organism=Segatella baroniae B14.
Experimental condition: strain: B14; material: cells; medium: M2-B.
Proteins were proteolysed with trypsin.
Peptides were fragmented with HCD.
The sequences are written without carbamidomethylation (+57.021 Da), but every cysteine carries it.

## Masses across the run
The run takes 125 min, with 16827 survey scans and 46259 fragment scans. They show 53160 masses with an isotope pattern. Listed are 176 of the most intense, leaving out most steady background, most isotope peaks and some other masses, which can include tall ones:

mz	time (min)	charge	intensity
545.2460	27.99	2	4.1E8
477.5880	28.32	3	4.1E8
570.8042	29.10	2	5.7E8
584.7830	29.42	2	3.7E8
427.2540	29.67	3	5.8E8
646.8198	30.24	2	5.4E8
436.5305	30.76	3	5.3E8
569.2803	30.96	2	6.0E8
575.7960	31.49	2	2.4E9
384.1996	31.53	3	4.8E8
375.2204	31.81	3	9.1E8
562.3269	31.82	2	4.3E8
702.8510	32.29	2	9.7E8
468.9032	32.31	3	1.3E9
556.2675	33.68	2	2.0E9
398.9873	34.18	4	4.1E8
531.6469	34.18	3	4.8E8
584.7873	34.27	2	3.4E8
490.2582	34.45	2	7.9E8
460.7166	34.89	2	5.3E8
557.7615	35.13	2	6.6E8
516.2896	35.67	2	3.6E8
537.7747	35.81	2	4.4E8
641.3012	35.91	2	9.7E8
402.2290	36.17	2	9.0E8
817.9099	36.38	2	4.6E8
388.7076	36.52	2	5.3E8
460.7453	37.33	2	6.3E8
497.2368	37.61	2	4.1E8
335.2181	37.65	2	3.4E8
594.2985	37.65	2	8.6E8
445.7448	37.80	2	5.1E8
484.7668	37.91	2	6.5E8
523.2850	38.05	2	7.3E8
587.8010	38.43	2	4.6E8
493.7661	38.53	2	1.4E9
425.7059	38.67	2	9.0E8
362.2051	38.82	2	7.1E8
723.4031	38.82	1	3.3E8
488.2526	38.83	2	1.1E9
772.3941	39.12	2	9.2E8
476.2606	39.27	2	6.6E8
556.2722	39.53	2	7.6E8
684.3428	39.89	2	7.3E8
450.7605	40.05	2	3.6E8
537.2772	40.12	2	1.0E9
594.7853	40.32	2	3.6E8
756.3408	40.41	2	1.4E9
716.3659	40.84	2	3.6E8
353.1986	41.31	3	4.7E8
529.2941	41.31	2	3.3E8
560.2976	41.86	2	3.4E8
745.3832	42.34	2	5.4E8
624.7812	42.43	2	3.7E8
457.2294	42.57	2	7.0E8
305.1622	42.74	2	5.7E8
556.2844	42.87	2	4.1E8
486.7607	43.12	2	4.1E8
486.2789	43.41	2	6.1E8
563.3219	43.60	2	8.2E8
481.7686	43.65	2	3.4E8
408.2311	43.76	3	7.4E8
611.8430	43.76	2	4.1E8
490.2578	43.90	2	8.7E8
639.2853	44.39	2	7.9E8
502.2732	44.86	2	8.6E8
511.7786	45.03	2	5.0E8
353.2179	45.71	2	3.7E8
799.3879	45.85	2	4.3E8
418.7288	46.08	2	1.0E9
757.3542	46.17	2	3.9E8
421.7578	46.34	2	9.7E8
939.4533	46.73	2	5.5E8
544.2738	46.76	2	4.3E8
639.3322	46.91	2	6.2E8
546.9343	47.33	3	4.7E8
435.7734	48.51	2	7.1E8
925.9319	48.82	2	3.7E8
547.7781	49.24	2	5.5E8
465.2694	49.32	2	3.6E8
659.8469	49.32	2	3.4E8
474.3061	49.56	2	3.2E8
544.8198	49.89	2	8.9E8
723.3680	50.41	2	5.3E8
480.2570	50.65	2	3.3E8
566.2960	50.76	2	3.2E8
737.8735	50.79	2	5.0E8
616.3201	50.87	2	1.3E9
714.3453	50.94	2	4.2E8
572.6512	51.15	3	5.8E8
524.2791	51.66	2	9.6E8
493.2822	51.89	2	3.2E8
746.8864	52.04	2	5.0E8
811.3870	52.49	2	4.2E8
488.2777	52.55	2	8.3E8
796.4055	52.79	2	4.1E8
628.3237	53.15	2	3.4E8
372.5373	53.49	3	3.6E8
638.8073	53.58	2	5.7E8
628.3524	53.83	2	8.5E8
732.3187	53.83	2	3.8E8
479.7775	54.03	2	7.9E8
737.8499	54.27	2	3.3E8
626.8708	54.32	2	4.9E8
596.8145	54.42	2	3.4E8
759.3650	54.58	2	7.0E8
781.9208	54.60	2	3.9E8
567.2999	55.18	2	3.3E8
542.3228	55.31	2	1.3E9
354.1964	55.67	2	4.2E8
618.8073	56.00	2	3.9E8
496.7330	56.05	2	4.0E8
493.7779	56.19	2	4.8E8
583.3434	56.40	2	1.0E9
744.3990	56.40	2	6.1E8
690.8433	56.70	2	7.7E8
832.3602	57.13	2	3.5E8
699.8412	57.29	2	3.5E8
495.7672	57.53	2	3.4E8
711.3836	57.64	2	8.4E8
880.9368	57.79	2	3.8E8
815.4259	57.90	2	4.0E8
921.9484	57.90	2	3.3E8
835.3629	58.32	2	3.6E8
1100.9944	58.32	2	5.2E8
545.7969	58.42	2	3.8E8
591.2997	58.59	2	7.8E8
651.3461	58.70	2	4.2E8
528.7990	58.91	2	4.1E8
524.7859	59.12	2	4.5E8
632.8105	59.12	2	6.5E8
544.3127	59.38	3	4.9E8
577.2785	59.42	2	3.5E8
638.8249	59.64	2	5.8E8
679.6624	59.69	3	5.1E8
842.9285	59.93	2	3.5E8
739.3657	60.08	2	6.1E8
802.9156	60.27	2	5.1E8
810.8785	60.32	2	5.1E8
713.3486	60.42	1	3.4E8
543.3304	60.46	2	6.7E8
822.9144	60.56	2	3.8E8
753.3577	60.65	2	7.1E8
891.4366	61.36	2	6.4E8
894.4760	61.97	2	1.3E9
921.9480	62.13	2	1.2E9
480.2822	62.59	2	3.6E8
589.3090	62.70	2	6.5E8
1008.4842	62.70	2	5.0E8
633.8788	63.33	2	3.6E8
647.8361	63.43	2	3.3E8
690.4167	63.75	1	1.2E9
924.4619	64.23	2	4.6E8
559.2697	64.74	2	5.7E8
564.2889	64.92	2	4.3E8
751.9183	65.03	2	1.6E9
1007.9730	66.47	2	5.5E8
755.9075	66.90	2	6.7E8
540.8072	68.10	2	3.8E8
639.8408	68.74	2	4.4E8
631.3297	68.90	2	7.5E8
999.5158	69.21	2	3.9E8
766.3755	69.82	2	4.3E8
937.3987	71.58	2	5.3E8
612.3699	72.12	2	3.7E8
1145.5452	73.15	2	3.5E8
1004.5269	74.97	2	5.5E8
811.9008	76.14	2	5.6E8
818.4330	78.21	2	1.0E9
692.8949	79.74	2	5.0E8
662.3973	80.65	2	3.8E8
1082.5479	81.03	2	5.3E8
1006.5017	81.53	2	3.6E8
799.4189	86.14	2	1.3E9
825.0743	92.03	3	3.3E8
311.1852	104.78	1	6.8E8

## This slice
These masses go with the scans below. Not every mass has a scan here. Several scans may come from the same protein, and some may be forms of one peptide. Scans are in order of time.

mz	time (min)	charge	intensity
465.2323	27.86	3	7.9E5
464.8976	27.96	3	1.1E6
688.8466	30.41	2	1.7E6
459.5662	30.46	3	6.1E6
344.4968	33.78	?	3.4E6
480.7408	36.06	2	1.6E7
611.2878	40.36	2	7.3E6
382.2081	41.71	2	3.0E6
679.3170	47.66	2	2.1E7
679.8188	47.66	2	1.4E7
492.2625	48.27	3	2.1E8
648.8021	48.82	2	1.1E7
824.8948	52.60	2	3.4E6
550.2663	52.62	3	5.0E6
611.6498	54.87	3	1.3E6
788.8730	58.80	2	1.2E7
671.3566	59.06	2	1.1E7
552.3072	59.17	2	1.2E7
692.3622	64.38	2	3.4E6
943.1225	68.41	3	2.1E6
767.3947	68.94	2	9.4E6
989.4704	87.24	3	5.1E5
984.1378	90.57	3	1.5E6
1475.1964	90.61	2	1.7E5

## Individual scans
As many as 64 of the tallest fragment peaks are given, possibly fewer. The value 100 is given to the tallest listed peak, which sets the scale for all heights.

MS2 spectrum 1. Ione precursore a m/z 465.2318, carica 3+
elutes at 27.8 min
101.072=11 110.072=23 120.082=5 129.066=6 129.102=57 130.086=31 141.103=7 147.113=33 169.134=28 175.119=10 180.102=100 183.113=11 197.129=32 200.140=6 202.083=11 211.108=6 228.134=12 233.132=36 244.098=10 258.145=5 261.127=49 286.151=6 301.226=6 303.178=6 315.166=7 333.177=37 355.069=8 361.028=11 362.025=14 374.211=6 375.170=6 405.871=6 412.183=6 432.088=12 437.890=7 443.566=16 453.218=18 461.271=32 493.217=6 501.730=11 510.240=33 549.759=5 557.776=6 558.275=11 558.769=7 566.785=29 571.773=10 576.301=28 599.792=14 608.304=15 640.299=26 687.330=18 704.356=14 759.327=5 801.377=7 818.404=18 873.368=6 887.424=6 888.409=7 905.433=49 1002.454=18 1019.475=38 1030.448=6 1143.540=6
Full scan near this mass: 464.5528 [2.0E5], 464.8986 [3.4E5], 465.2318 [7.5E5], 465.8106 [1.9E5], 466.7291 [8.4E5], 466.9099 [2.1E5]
Fragment annotation: 147.113 y1 +K, 333.177 y3 +GE, 461.271 y4 +K, 576.301 y5 +D, 704.356 y6 +Q, 818.404 y7 +N, 905.433 y8 +S, 453.218 y8++, 1019.475 y9 +N, 510.240 y9++, 566.785 y10++ +L, 640.299 y11++ +M[Oxidation], 261.127 b2 +IM[Oxidation], 374.211 b3 +L, 129.102 y1-H2O, 130.086 y1-NH3, 258.145 y2-H2O, 315.166 y3-H2O, 687.330 y6-NH3, 801.377 y7-NH3, 887.424 y8-H2O, 888.409 y8-NH3, 1002.454 y9-NH3, 501.730 y9-NH3++, 557.776 y10-H2O++, 558.275 y10-NH3++, 608.304 y11-CH4SO++, 197.129 b2-CH4SO, 233.132 a2, 443.566 p-CH4SO+++, 200.140 internal-LN-CO, 202.083 internal-NS, 228.134 internal-LN, 375.170 internal-M[Oxidation]LN, 101.072 imm. Q
Candidate sequences:
- IM[Oxidation]LNSNQDKGEK picked at isotope +1, 99%
From: Trigger factor (tig, D8DZV9, Segatella baroniae)

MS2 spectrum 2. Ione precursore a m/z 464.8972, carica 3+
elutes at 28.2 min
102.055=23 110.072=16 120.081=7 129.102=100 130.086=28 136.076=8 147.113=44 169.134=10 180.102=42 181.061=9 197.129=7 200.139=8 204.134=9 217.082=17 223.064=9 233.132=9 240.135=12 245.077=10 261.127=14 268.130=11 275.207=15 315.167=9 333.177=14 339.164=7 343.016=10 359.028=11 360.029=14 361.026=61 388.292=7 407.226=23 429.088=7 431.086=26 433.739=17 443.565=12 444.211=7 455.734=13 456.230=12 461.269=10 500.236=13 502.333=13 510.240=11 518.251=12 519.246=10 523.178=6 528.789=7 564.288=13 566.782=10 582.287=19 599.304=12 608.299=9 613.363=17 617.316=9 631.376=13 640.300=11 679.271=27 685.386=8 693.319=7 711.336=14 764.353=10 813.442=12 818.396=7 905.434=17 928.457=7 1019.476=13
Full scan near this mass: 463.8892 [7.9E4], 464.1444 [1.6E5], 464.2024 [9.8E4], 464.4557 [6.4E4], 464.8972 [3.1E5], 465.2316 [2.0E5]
Fragment annotation: 147.113 y1 +K, 333.177 y3 +GE, 461.269 y4 +K, 818.396 y7 +NQD, 905.434 y8 +S, 1019.476 y9 +N, 510.240 y9++, 566.782 y10++ +L, 640.300 y11++ +M[Oxidation], 261.127 b2 +IM[Oxidation], 129.102 y1-H2O, 130.086 y1-NH3, 315.167 y3-H2O, 444.211 y8-H2O++, 608.299 y11-CH4SO++, 197.129 b2-CH4SO, 233.132 a2, 443.565 p-CH4SO+++, 102.055 imm. E
Candidate sequences:
- IM[Oxidation]LNSNQDKGEK, 99%
From: Trigger factor (tig, D8DZV9, Segatella baroniae)

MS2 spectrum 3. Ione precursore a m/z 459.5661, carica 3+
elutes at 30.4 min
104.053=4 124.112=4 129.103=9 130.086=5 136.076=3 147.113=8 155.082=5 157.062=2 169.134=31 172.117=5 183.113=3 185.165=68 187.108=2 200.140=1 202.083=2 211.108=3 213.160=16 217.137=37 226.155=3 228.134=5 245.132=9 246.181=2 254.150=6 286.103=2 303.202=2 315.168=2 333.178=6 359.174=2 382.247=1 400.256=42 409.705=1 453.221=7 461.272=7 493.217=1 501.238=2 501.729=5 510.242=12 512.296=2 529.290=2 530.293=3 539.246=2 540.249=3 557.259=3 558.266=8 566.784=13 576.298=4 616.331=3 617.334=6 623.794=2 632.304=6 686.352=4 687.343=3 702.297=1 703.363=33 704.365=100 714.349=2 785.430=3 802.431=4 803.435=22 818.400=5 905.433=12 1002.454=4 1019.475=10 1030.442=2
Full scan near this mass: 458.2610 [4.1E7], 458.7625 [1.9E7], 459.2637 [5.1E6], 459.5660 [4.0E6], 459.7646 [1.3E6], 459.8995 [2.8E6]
Relative to scan 2, this peptide measures about 15.99 Da lighter. The peaks in common include scan 2's y1, y3, y4, y7, y8, y9, y9++ and y10++. Moved by the same mass, divided by the ion's charge: scan 2's b2 to 245.132, y11++ to 632.304.
Fragment annotation: 147.113 y1 +K, 333.178 y3 +GE, 461.272 y4 +K, 576.298 y5 +D, 818.400 y7 +NQ, 409.705 y7++, 905.433 y8 +S, 453.221 y8++, 1019.475 y9 +N, 510.242 y9++, 566.784 y10++ +L, 632.304 y11++ +M, 245.132 b2 +IM, 129.103 y1-H2O, 130.086 y1-NH3, 315.168 y3-H2O, 686.352 y6-H2O, 1002.454 y9-NH3, 501.238 y9-H2O++, 501.729 y9-NH3++, 558.266 y10-NH3++, 623.794 y11-NH3++, 217.137 a2, 200.140 internal-LN-CO, 202.083 internal-NS, 228.134 internal-LN, 359.174 internal-MLN, 104.053 imm. M
Candidate sequences:
- IMLNSNQDKGEK, 99%
From: Trigger factor (tig, D8DZV9, Segatella baroniae)
Likely interfering peptide: IVSSEPGVK (2+), giving 213.160 b2, 246.181 y2, 303.202 y3, 400.256 y4, 616.331 y6, 703.363 y7, 802.431 y8

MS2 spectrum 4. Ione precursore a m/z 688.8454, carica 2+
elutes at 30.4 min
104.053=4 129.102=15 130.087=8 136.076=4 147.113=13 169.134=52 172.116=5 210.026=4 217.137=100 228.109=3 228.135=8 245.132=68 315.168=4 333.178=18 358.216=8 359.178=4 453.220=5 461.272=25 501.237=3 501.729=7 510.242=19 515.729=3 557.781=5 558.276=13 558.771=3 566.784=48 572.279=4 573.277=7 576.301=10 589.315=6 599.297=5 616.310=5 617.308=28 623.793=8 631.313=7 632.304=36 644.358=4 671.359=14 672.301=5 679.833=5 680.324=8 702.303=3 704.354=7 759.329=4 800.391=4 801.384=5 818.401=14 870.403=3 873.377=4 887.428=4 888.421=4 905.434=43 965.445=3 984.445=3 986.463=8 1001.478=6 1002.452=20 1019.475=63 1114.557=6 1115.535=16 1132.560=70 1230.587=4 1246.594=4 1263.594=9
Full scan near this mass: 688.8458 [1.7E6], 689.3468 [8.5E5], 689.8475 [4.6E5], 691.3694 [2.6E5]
Same neutral mass as scan 3, in a different charge state and at about the same time. Shared peaks include scan 3's y5, y7, y8, y8++, y9, y9++, y10++ and y11++.
Fragment annotation: 147.113 y1 +K, 333.178 y3 +GE, 461.272 y4 +K, 576.301 y5 +D, 704.354 y6 +Q, 818.401 y7 +N, 905.434 y8 +S, 453.220 y8++, 1019.475 y9 +N, 510.242 y9++, 1132.560 y10 +L, 566.784 y10++, 1263.594 y11 +M, 632.304 y11++, 245.132 b2 +IM, 358.216 b3 +L, 1230.587 b11, 129.102 y1-H2O, 130.087 y1-NH3, 315.168 y3-H2O, 800.391 y7-H2O, 887.428 y8-H2O, 1002.452 y9-NH3, 501.237 y9-H2O++, 501.729 y9-NH3++, 1114.557 y10-H2O, 1115.535 y10-NH3, 557.781 y10-H2O++, 558.276 y10-NH3++, 623.793 y11-NH3++, 217.137 a2, 228.135 internal-LN, 359.178 internal-MLN, 104.053 imm. M
Candidate sequences:
- IMLNSNQDKGEK, 99%
From: Trigger factor (tig, D8DZV9, Segatella baroniae)

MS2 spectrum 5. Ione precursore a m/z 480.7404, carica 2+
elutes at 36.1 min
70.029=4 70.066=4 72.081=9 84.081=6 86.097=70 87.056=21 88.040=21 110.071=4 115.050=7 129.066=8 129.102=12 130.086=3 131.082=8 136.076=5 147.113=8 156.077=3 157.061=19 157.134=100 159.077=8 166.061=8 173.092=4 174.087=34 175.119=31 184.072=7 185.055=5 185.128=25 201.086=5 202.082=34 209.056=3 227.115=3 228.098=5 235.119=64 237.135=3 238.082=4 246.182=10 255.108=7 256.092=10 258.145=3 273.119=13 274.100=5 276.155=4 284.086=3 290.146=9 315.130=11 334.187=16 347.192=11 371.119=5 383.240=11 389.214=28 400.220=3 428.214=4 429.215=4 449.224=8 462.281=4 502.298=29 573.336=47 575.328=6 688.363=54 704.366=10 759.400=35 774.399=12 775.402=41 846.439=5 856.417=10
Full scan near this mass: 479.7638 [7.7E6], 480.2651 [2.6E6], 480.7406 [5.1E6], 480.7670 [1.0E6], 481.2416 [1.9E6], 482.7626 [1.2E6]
Fragment annotation: 175.119 y1 +R, 290.146 y2 +D, 389.214 y3 +V, 502.298 y4 +L, 573.336 y5 +A, 688.363 y6 +D, 759.400 y7 +A, 846.439 y8 +S, 202.082 b2 +NS, 273.119 b3 +A, 184.072 b2-H2O, 185.055 b2-NH3, 255.108 b3-H2O, 256.092 b3-NH3, 371.119 b4-NH3, 87.056 a1, 174.087 a2, 131.082 internal-SA-CO, 157.134 internal-AL-CO, 159.077 internal-SA, 185.128 internal-AL, 72.081 imm. V, 86.097 imm. L/I, 88.040 imm. D
Candidate sequences:
- NSADALVDR, 99%
From: Trigger factor (tig, D8DZV9, Segatella baroniae)

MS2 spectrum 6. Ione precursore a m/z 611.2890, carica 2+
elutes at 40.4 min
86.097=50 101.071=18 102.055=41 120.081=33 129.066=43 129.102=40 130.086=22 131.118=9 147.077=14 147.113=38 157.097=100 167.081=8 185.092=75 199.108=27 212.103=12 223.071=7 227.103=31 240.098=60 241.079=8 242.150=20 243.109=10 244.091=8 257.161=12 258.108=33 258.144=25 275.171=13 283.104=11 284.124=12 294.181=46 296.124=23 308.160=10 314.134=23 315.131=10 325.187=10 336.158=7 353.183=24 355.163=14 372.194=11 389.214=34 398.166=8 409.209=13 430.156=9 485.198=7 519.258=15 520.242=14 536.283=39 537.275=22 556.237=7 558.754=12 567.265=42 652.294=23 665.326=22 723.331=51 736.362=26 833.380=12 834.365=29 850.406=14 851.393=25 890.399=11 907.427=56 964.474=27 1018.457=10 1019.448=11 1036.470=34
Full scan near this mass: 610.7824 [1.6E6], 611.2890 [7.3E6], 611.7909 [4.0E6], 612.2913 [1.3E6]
Fragment annotation: 147.113 y1 +K, 294.181 y2 +F, 409.209 y3 +D, 652.294 y5 +DQ, 723.331 y6 +A, 851.393 y7 +Q, 964.474 y8 +L, 258.108 b2 +EQ, 129.102 y1-H2O, 130.086 y1-NH3, 519.258 y4-H2O, 520.242 y4-NH3, 833.380 y7-H2O, 834.365 y7-NH3, 240.098 b2-H2O, 241.079 b2-NH3, 353.183 b3-H2O, 102.055 a1, 315.131 internal-QAD, 430.156 internal-ADQD, 86.097 imm. L/I, 101.071 imm. Q, 120.081 imm. F
Candidate sequences:
- EQLQADQDFK, 99%
From: Trigger factor (tig, D8DZV9, Segatella baroniae)

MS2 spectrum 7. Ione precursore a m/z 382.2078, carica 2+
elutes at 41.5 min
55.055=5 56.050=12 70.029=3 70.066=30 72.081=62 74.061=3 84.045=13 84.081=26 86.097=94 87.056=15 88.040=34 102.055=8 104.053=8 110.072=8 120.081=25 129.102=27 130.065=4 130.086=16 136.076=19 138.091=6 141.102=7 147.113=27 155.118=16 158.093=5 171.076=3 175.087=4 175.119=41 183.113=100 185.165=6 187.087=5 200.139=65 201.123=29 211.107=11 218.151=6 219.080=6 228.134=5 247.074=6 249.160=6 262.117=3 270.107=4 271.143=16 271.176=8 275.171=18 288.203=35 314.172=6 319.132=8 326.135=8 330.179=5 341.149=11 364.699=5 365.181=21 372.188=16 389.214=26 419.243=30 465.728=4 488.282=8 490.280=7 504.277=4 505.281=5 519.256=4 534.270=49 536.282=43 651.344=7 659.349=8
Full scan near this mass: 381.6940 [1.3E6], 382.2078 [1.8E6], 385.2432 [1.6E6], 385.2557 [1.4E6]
Fragment annotation: 147.113 y1 +K, 218.151 y2 +A, 275.171 y3 +G, 389.214 y4 +N, 536.282 y5 +F, 228.134 b2 +NL, 129.102 y1-H2O, 130.086 y1-NH3, 201.123 y2-NH3, 372.188 y4-NH3, 519.256 y5-NH3, 211.107 b2-NH3, 87.056 a1, 200.139 a2, 84.081 imm. K-NH3, 86.097 imm. L/I, 120.081 imm. F
Candidate sequences:
- NLFNGAK, 99%
From: Trigger factor (tig, D8DZV9, Segatella baroniae)

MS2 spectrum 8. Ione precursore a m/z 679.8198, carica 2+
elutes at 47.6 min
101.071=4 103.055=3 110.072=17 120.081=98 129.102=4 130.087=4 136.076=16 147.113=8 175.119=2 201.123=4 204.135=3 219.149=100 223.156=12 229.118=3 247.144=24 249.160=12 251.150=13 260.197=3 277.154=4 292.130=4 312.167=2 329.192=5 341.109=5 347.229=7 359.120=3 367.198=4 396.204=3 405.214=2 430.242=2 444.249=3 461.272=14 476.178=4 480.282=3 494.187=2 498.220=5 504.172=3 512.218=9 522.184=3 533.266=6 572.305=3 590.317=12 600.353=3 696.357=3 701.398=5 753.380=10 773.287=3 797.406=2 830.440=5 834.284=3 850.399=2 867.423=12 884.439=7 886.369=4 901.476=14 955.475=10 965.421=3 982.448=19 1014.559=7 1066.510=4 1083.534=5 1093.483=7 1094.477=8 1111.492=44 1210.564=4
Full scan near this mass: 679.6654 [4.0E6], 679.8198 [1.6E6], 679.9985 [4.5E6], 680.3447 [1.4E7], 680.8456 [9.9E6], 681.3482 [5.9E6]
Fragment annotation: 147.113 y1 +K, 260.197 y2 +I, 347.229 y3 +S, 461.272 y4 +N, 590.317 y5 +E, 753.380 y6 +Y, 867.423 y7 +N, 982.448 y8 +D, 1111.492 y9 +E, 1210.564 y10 +V, 247.144 b2 +FV, 129.102 y1-H2O, 130.087 y1-NH3, 444.249 y4-NH3, 572.305 y5-H2O, 850.399 y7-NH3, 965.421 y8-NH3, 1093.483 y9-H2O, 219.149 a2, 201.123 internal-SI, 229.118 internal-VE, 341.109 internal-EDN-H2O, 359.120 internal-EDN, 494.187 internal-YENS, 522.184 internal-EDNY, 120.081 imm. F, 136.076 imm. Y, 1094.477 y9-H2O isotope
Candidate sequences:
- FVEDNYENSIK picked at isotope +1, 99%
From: Trigger factor (tig, D8DZV9, Segatella baroniae)

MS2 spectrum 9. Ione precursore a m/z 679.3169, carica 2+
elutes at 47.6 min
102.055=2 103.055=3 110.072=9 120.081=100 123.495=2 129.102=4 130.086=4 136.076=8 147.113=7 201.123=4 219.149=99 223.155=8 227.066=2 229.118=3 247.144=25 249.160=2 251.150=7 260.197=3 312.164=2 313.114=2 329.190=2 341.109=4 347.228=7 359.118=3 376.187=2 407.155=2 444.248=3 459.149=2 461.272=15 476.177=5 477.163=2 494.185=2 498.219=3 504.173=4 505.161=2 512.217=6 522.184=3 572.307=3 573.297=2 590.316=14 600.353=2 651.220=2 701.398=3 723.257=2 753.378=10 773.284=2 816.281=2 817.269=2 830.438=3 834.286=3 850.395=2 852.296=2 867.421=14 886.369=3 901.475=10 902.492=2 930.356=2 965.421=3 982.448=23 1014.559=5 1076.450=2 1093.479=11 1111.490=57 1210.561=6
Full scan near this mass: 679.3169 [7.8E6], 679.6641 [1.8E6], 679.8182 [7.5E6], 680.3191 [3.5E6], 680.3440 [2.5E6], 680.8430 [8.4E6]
Fragment annotation: 147.113 y1 +K, 260.197 y2 +I, 347.228 y3 +S, 461.272 y4 +N, 590.316 y5 +E, 753.378 y6 +Y, 867.421 y7 +N, 982.448 y8 +D, 1111.490 y9 +E, 1210.561 y10 +V, 247.144 b2 +FV, 376.187 b3 +E, 129.102 y1-H2O, 130.086 y1-NH3, 444.248 y4-NH3, 572.307 y5-H2O, 850.395 y7-NH3, 965.421 y8-NH3, 1093.479 y9-H2O, 219.149 a2, 201.123 internal-SI, 229.118 internal-VE, 341.109 internal-EDN-H2O, 359.118 internal-EDN, 407.155 internal-NYE, 494.185 internal-YENS, 522.184 internal-EDNY, 102.055 imm. E, 120.081 imm. F, 136.076 imm. Y
Candidate sequences:
- FVEDNYENSIK, 99%
From: Trigger factor (tig, D8DZV9, Segatella baroniae)

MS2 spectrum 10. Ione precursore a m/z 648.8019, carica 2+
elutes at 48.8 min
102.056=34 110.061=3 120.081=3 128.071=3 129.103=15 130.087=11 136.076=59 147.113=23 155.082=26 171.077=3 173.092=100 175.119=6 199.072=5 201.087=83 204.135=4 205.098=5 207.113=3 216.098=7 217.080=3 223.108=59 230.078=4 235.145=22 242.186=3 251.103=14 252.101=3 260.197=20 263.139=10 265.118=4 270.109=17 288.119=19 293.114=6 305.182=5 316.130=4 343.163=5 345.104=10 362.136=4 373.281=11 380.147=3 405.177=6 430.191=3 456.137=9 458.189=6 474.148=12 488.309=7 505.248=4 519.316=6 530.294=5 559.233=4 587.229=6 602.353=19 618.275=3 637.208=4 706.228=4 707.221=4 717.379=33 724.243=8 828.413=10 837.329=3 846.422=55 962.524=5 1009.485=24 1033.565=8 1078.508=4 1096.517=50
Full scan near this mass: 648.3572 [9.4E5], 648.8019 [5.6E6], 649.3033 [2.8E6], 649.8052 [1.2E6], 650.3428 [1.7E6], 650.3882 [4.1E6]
Fragment annotation: 147.113 y1 +K, 260.197 y2 +L, 373.281 y3 +I, 488.309 y4 +D, 602.353 y5 +N, 717.379 y6 +D, 846.422 y7 +E, 1009.485 y8 +Y, 505.248 y8++, 1096.517 y9 +S, 201.087 b2 +AE, 288.119 b3 +S, 129.103 y1-H2O, 130.087 y1-NH3, 242.186 y2-H2O, 828.413 y7-H2O, 1078.508 y9-H2O, 270.109 b3-H2O, 173.092 a2, 223.108 internal-SY-CO, 230.078 internal-DN, 251.103 internal-SY, 265.118 internal-YE-CO, 293.114 internal-YE, 343.163 internal-NDI, 345.104 internal-DND, 362.136 internal-ESY-H2O, 380.147 internal-ESY, 458.189 internal-DNDI, 474.148 internal-EDND, 102.056 imm. E, 136.076 imm. Y
Candidate sequences:
- AESYEDNDILK, 99%
From: Trigger factor (tig, D8DZV9, Segatella baroniae)

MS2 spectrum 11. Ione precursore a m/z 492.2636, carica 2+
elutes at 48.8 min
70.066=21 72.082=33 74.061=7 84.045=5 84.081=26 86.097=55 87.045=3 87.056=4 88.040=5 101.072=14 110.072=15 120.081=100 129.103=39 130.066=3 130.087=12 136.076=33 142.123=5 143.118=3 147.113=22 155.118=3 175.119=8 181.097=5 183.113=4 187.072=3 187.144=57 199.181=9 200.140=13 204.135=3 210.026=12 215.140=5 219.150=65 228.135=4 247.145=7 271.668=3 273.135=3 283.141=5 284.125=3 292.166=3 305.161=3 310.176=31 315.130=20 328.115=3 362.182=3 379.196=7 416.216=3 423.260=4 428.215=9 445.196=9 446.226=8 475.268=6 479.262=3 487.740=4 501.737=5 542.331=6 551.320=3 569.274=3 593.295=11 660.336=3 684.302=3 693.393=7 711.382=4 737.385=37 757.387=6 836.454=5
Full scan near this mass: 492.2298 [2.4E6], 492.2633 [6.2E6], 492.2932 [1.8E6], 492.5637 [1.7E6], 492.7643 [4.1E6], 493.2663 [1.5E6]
Fragment annotation: 147.113 y1 +K, 310.176 y2 +Y, 423.260 y3 +I, 551.320 y4 +Q, 737.385 y6 +GE, 836.454 y7 +V, 247.145 b2 +FV, 129.103 y1-H2O, 130.087 y1-NH3, 292.166 y2-H2O, 219.150 a2, 187.072 internal-GE, 315.130 internal-GEQ, 428.215 internal-GEQI, 72.082 imm. V, 84.045 imm. E-H2O, 84.081 imm. K-NH3, 86.097 imm. L/I, 101.072 imm. Q, 120.081 imm. F, 136.076 imm. Y
Candidate sequences:
- FVGEQIYK, 99%
From: Trigger factor (tig, D8DZV9, Segatella baroniae)

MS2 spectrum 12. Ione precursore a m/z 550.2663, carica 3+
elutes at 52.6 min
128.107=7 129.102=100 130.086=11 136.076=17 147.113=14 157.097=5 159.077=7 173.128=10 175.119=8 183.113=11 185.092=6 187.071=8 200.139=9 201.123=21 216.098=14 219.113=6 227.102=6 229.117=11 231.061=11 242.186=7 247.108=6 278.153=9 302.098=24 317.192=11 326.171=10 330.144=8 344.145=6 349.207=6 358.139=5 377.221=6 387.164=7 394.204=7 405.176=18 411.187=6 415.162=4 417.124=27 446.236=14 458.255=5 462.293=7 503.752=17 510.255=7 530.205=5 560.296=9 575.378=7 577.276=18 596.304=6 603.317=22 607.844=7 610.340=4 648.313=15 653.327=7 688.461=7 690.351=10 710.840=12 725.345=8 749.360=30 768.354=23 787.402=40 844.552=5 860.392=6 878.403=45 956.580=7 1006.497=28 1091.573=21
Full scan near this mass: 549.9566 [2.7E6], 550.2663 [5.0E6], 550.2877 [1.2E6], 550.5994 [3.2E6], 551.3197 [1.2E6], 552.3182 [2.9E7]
Fragment annotation: 175.119 y1 +R, 317.192 y3 +AA, 446.236 y4 +E, 577.276 y5 +M, 648.313 y6 +A, 749.360 y7 +T, 878.403 y8 +E, 1006.497 y9 +K, 503.752 y9++, 560.296 y10++ +I, 653.327 y12++ +AD, 710.840 y13++ +D, 768.354 y14++ +D, 229.117 b2 +ID, 344.145 b3 +D, 530.205 b5 +AD, 860.392 y8-H2O, 201.123 a2, 302.098 internal-DDA, 417.124 internal-DDAD
Candidate sequences:
- IDDADIKETAMEAAR, 99%
From: Trigger factor (tig, D8DZV9, Segatella baroniae)
Likely interfering peptide: AANGVIIITTK (2+), giving 147.113 y1, 349.207 y3, 462.293 y4, 575.378 y5, 688.461 y6, 844.552 y8

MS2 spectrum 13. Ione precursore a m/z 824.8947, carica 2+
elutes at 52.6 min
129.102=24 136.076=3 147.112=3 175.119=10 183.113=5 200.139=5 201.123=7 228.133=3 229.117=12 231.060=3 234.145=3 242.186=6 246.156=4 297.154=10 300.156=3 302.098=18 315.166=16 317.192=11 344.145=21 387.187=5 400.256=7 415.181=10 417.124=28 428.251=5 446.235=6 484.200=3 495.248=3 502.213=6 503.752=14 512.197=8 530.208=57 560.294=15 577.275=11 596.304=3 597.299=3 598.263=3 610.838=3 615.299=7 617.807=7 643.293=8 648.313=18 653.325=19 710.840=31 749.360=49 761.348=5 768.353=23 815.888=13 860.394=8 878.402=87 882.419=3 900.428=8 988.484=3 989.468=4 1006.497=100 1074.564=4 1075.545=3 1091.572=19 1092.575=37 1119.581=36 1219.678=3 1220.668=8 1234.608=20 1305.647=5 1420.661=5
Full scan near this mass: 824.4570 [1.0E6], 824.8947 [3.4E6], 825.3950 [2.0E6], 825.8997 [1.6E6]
Same neutral mass as scan 12, in a different charge state and at about the same time. Recurring here: that scan's y7, y8, y9, y9++, y10++, y12++, y13++ and y14++.
Fragment annotation: 175.119 y1 +R, 246.156 y2 +A, 317.192 y3 +A, 446.235 y4 +E, 577.275 y5 +M, 648.313 y6 +A, 749.360 y7 +T, 878.402 y8 +E, 1006.497 y9 +K, 503.752 y9++, 1119.581 y10 +I, 560.294 y10++, 1234.608 y11 +D, 617.807 y11++, 1305.647 y12 +A, 653.325 y12++, 1420.661 y13 +D, 710.840 y13++, 768.353 y14++ +D, 229.117 b2 +ID, 344.145 b3 +D, 415.181 b4 +A, 530.208 b5 +D, 643.293 b6 +I, 900.428 b8 +KE, 860.394 y8-H2O, 988.484 y9-H2O, 989.468 y9-NH3, 512.197 b5-H2O, 882.419 b8-H2O, 201.123 a2, 387.187 a4, 502.213 a5, 615.299 a6, 815.888 p-H2O++, 231.060 internal-DD, 242.186 internal-IK, 300.156 internal-ADI, 302.098 internal-DDA, 417.124 internal-DDAD, 428.251 internal-ADIK
Candidate sequences:
- IDDADIKETAMEAAR, 99%
From: Trigger factor (tig, D8DZV9, Segatella baroniae)

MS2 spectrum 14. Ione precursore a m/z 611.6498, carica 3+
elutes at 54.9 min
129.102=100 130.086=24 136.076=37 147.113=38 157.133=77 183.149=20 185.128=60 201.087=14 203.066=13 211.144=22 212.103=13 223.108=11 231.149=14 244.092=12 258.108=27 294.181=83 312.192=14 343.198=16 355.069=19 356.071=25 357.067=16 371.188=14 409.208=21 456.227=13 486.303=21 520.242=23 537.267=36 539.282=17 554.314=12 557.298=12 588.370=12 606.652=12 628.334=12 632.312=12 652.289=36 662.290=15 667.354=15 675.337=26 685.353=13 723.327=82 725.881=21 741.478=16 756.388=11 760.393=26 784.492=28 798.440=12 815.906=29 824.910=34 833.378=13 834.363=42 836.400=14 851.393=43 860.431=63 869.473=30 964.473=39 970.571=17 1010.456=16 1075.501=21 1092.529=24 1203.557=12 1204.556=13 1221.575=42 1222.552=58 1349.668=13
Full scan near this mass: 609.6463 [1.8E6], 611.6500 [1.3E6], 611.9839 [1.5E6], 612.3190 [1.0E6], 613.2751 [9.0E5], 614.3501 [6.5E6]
Against scan 6, the neutral mass is about 611.36 Da heavier. Shared peaks include that scan's y1, y2, y3, y5, y6, y7 and y8. Shifted by that mass: that scan's b2 to 869.473 (b8 here).
Fragment annotation: 147.113 y1 +K, 294.181 y2 +F, 409.208 y3 +D, 537.267 y4 +Q, 652.289 y5 +D, 723.327 y6 +A, 851.393 y7 +Q, 964.473 y8 +L, 1092.529 y9 +Q, 1221.575 y10 +E, 1349.668 y11 +K, 675.337 y11++, 760.393 y13++ +GL, 824.910 y14++ +E, 860.431 y15++ +A, 185.128 b2 +IA, 371.188 b4 +EG, 869.473 b8, 129.102 y1-H2O, 130.086 y1-NH3, 520.242 y4-NH3, 833.378 y7-H2O, 834.363 y7-NH3, 1075.501 y9-NH3, 1203.557 y10-H2O, 1204.556 y10-NH3, 815.906 y14-H2O++, 157.133 a2, 343.198 a4, 201.087 internal-AE, 244.092 internal-DQ, 258.108 internal-EQ
Candidate sequences:
- IAEGLKEQLQADQDFK, 99%
From: Trigger factor (tig, D8DZV9, Segatella baroniae)

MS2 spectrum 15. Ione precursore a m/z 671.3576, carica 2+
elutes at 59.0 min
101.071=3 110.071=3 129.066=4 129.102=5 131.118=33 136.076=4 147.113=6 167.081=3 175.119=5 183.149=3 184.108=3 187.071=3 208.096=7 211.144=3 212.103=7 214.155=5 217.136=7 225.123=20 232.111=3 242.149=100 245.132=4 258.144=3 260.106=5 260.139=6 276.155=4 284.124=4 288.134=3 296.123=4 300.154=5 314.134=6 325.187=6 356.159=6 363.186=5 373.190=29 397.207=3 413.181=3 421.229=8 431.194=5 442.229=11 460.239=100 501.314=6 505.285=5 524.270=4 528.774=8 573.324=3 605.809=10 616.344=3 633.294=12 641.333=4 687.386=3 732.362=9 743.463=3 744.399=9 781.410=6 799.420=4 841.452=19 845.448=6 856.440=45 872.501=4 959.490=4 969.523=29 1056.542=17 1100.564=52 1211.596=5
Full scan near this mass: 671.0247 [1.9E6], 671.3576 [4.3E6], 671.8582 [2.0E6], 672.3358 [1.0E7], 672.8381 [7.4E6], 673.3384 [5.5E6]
Fragment annotation: 147.113 y1 +K, 276.155 y2 +E, 363.186 y3 +S, 460.239 y4 +P, 573.324 y5 +L, 799.420 y7 +EP, 856.440 y8 +G, 969.523 y9 +L, 1100.564 y10 +M, 242.149 b2 +IQ, 373.190 b3 +M, 129.102 y1-H2O, 258.144 y2-H2O, 442.229 y4-H2O, 781.410 y7-H2O, 1211.596 y11-NH3, 605.809 y11-H2O++, 225.123 b2-NH3, 214.155 a2, 183.149 internal-PL-CO, 187.071 internal-GE, 211.144 internal-PL, 217.136 internal-ML-CO, 232.111 internal-QM-CO, 245.132 internal-ML, 260.106 internal-QM, 284.124 internal-GEP, 296.123 internal-PSE-H2O, 300.154 internal-LGE, 314.134 internal-PSE, 397.207 internal-LGEP, 431.194 internal-MLGE, 524.270 internal-PLPSE, 101.071 imm. Q
Candidate sequences:
- IQMLGEPLPSEK, 99%
From: Trigger factor (tig, D8DZV9, Segatella baroniae)
Likely interfering peptide: TWPNLVGNESAR (2+), giving 175.119 y1, 288.134 b2, 633.294 y6, 732.362 y7, 845.448 y8, 959.490 y9, 1056.542 y10

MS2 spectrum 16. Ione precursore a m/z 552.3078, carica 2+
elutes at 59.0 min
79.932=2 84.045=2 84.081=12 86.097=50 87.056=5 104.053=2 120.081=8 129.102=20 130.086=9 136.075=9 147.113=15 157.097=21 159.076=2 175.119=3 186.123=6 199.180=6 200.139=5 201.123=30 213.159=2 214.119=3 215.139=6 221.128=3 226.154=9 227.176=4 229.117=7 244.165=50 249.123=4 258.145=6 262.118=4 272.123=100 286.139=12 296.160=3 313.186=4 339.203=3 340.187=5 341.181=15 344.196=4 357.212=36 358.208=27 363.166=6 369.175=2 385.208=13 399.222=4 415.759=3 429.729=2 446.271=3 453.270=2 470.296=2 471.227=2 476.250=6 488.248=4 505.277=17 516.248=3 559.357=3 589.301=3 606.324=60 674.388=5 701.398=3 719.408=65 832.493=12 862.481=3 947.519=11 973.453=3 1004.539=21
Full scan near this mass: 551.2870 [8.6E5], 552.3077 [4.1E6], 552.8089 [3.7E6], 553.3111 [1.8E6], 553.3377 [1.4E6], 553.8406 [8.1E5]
Fragment annotation: 147.113 y1 +K, 244.165 y2 +P, 358.208 y3 +N, 505.277 y4 +F, 606.324 y5 +T, 719.408 y6 +I, 832.493 y7 +I, 947.519 y8 +D, 1004.539 y9 +G, 157.097 b2 +VG, 272.123 b3 +D, 385.208 b4 +I, 130.086 y1-NH3, 226.154 y2-H2O, 341.181 y3-NH3, 488.248 y4-NH3, 589.301 y5-NH3, 701.398 y6-H2O, 129.102 a2, 357.212 a4, 199.180 internal-II-CO, 201.123 internal-DI-CO, 215.139 internal-IT, 221.128 internal-TF-CO, 227.176 internal-II, 229.117 internal-DI, 249.123 internal-TF, 262.118 internal-FN, 286.139 internal-GDI, 363.166 internal-TFN, 399.222 internal-GDII, 476.250 internal-ITFN, 84.081 imm. K-NH3, 86.097 imm. L/I, 87.056 imm. N, 120.081 imm. F
Candidate sequences:
- VGDIITFNPK, 99%
From: Trigger factor (tig, D8DZV9, Segatella baroniae)

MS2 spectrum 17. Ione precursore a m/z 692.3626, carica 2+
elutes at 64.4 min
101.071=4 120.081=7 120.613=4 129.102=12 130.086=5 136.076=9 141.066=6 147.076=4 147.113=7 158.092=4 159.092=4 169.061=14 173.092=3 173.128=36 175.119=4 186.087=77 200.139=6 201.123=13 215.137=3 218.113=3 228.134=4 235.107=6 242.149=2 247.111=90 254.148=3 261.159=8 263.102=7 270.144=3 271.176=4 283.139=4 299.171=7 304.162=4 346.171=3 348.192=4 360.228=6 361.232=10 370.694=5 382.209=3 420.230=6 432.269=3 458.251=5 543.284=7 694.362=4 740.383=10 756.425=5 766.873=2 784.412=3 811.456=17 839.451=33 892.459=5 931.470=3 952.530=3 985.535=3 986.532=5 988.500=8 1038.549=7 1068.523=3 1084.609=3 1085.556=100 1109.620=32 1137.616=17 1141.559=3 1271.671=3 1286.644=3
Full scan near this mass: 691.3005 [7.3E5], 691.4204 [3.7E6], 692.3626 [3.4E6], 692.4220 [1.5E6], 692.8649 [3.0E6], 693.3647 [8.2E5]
Fragment annotation: 247.111 y2 +PM, 784.412 y7, 988.500 y9 +GF, 1085.556 y10 +P, 543.284 y10++, 186.087 b2 +AN, 299.171 b3 +I, 1038.549 b10, 1137.616 b11 +V, 1068.523 y10-NH3, 169.061 b2-NH3, 158.092 a2, 271.176 a3, 1109.620 a11, 200.139 internal-NI-CO, 228.134 internal-NI, 283.139 internal-PGQ, 382.209 internal-NIPG, 458.251 internal-PGFR, 101.071 imm. Q, 120.081 imm. F
Candidate sequences:
- ANIPGFRPGQVPM, 99%
From: Trigger factor (tig, D8DZV9, Segatella baroniae)

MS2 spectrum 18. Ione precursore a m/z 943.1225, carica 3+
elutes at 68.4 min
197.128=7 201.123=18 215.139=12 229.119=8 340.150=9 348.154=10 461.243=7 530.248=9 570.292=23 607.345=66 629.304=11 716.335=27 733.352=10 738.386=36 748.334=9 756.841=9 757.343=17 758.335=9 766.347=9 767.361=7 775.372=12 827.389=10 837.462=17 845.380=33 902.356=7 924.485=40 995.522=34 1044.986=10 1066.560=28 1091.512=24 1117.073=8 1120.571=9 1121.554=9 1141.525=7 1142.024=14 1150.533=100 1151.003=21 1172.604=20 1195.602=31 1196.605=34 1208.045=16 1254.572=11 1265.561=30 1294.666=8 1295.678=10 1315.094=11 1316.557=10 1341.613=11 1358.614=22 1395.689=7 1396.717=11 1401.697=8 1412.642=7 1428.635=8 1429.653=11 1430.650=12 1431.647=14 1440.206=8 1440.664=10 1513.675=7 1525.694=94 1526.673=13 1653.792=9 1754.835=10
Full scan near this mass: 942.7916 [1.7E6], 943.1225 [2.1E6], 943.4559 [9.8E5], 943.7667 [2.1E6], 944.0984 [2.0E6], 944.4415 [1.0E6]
Fragment annotation: 607.345 y5, 738.386 y6 +M, 924.485 y8 +SV, 995.522 y9 +A, 1066.560 y10 +A, 1195.602 y11 +E, 1294.666 y12 +V, 766.347 b14++, 340.150 b3-H2O, 1513.675 b14-H2O, 757.343 b14-H2O++, 215.139 a2, 348.154 internal-PSY, 461.243 internal-PSYI, 1196.605 y11 isotope, 1295.678 y12 isotope
Candidate sequences:
- ELDEN[Deamidated]GNTKEEGITVEAASVMPSYIK picked at isotope +2, 45%
- ELDENGNTKEEGITVEAASVMPSYIK picked at isotope +3, 40%
- ELDENGN[Deamidated]TKEEGITVEAASVMPSYIK picked at isotope +2, 5%
The extra dalton could be deamidation or an isotope peak.
From: Trigger factor (tig, D8DZV9, Segatella baroniae)

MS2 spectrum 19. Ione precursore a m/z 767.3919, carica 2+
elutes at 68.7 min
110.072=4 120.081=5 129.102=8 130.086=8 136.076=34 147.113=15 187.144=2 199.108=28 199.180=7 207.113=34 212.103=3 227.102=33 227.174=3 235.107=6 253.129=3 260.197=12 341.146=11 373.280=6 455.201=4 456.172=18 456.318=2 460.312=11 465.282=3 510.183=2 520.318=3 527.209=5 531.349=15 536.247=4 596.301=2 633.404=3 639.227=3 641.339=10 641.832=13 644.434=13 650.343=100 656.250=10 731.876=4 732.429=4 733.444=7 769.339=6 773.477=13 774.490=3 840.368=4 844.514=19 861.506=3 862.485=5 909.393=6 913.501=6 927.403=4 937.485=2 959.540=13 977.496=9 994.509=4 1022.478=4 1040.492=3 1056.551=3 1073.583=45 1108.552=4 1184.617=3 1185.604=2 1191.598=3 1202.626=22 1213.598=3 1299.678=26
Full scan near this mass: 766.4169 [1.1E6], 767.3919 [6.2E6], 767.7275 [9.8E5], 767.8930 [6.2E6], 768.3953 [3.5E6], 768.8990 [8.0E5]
Fragment annotation: 147.113 y1 +K, 260.197 y2 +L, 373.280 y3 +L, 460.312 y4 +S, 531.349 y5 +A, 644.434 y6 +I, 773.477 y7 +E, 844.514 y8 +A, 959.540 y9 +D, 1073.583 y10 +N, 1202.626 y11 +E, 1299.678 y12 +P, 650.343 y12++, 731.876 y13++ +Y, 235.107 b2 +AY, 129.102 y1-H2O, 130.086 y1-NH3, 1056.551 y10-NH3, 1184.617 y11-H2O, 1185.604 y11-NH3, 641.339 y12-H2O++, 641.832 y12-NH3++, 207.113 a2, 199.108 internal-PE-CO, 227.102 internal-PE, 341.146 internal-PEN, 456.172 internal-PEND, 527.209 internal-PENDA, 656.250 internal-PENDAE, 136.076 imm. Y
Candidate sequences:
- AYPENDAEIASLLK, 99%
From: Trigger factor (tig, D8DZV9, Segatella baroniae)
Likely interfering peptide: IITHPNFNGNTLDNDIM[Oxidation]LIK (3+), giving 227.174 b2, 465.282 b4, 520.318 y4, 633.404 y5, 937.485 b8, 977.496 y8, 994.509 b9, 1108.552 b10

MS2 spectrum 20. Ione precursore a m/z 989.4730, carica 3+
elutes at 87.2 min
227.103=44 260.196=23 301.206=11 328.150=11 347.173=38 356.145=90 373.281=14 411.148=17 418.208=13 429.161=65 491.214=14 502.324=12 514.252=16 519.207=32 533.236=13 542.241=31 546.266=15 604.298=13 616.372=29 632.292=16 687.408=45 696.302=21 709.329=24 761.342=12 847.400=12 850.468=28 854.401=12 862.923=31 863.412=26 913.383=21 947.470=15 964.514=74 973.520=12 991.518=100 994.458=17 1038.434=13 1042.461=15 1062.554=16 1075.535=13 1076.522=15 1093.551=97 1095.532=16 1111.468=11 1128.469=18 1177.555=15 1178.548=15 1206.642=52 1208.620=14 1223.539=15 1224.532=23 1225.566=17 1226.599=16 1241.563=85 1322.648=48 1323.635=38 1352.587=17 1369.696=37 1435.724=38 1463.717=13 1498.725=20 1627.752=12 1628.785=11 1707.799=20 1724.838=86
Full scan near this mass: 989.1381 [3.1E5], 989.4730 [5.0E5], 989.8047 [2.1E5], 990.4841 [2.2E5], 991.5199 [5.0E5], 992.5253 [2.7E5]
Fragment annotation: 260.196 y2 +LK, 373.281 y3 +I, 502.324 y4 +E, 616.372 y5 +N, 687.408 y6 +A, 850.468 y7 +Y, 964.514 y8 +N, 1093.551 y9 +E, 1206.642 y10 +L, 1369.696 y11 +Y, 1498.725 y12 +E, 1724.838 y14 +PE, 862.923 y14++, 347.173 b3 +AQF, 418.208 b4 +A, 546.266 b5 +Q, 709.329 b6 +Y, 913.383 b8 +GM[Oxidation], 1128.469 b10 +TN, 1241.563 b11 +I, 947.470 y8-NH3, 1075.535 y9-H2O, 1076.522 y9-NH3, 1707.799 y14-NH3, 854.401 y14-NH3++, 1111.468 b10-NH3, 1223.539 b11-H2O, 1224.532 b11-NH3, 227.103 internal-PE, 356.145 internal-PEE, 519.207 internal-PEEY, 632.292 internal-PEEYL
Candidate sequences:
- AQFAQYGM[Oxidation]TNIPEEYLENYANEILK picked at isotope +1, 99%
From: Trigger factor (tig, D8DZV9, Segatella baroniae)

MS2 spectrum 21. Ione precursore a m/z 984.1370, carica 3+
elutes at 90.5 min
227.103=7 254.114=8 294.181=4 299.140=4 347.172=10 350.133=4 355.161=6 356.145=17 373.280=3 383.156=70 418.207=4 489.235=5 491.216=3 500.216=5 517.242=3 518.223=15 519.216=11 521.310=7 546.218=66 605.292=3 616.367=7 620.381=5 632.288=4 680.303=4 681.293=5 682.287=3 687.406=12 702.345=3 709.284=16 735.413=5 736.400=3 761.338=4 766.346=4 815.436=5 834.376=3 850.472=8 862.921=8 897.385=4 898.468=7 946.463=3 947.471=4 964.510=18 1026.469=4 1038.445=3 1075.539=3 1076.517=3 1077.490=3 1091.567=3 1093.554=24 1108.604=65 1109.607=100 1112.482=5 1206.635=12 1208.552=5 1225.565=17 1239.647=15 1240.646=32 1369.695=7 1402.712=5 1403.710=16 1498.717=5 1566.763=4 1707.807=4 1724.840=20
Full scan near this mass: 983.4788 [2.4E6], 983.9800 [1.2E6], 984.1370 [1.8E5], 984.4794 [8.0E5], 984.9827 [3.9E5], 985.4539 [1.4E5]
Fragment annotation: 373.280 y3 +ILK, 616.367 y5 +NE, 687.406 y6 +A, 850.472 y7 +Y, 964.510 y8 +N, 1093.554 y9 +E, 1206.635 y10 +L, 1369.695 y11 +Y, 1724.840 y14 +PEE, 862.921 y14++, 347.172 b3 +AQF, 418.207 b4 +A, 766.346 b7 +QYG, 897.385 b8 +M, 1112.482 b10 +TN, 1225.565 b11 +I, 947.471 y8-NH3, 1075.539 y9-H2O, 1076.517 y9-NH3, 1707.807 y14-NH3, 1208.552 b11-NH3, 356.145 internal-PEE, 632.288 internal-PEEYL, 761.338 internal-PEEYLE
Candidate sequences:
- AQFAQYGMTNIPEEYLENYANEILK picked at isotope +1, 99%
From: Trigger factor (tig, D8DZV9, Segatella baroniae)

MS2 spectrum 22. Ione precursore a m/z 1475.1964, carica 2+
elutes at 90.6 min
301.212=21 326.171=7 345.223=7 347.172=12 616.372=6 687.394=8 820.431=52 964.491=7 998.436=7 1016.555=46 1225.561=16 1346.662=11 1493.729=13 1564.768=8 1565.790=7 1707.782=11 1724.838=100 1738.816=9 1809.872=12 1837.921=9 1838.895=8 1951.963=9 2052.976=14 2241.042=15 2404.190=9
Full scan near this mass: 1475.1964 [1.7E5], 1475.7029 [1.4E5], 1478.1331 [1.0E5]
Fragment annotation: 616.372 y5, 687.394 y6 +A, 964.491 y8 +NY, 1724.838 y14, 1837.921 y15 +I, 1951.963 y16 +N, 2052.976 y17 +T, 2241.042 y19 +GM, 347.172 b3 +AQF, 998.436 b9, 1225.561 b11 +NI, 1707.782 y14-NH3
Candidate sequences:
- AQFAQYGMTNIPEEYLENYANEILK, 90%
From: Trigger factor (tig, D8DZV9, Segatella baroniae)

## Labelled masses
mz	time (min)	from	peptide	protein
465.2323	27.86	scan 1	IM[Oxidation]LNSNQDKGEK picked at isotope +1	tig
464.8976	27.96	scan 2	IM[Oxidation]LNSNQDKGEK	tig
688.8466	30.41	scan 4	IMLNSNQDKGEK	tig
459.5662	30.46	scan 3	IMLNSNQDKGEK	tig
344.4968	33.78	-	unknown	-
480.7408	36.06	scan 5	NSADALVDR	tig
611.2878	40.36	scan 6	EQLQADQDFK	tig
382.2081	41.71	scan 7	NLFNGAK	tig
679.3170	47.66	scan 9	FVEDNYENSIK	tig
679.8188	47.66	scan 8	FVEDNYENSIK picked at isotope +1	tig
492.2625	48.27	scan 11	FVGEQIYK	tig
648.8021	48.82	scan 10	AESYEDNDILK	tig
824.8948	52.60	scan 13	IDDADIKETAMEAAR	tig
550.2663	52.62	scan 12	IDDADIKETAMEAAR	tig
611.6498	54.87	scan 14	IAEGLKEQLQADQDFK	tig
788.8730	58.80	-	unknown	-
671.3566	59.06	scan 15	IQMLGEPLPSEK	tig
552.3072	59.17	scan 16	VGDIITFNPK	tig
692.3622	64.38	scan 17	ANIPGFRPGQVPM	tig
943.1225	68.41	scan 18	ELDEN[Deamidated]GNTKEEGITVEAASVMPSYIK picked at isotope +2 (uncertain)	tig
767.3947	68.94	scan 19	AYPENDAEIASLLK	tig
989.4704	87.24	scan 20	AQFAQYGM[Oxidation]TNIPEEYLENYANEILK picked at isotope +1	tig
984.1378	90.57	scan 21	AQFAQYGMTNIPEEYLENYANEILK picked at isotope +1	tig
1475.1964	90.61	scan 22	AQFAQYGMTNIPEEYLENYANEILK	tig

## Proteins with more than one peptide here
- Scans 1, 2, 3, 4, 5, 6, 7, 8, 9, 10, 11, 12, 13, 14, 15, 16, 17, 18, 19, 20, 21 and 22: 15 peptides of Trigger factor (tig, D8DZV9, Segatella baroniae). These scans cover residues 39-51, 70-77, 84-95, 158-168, 173-198, 204-220, 222-235, 287-302, 328-350, 369-408 and 411-419 of its 451 residues.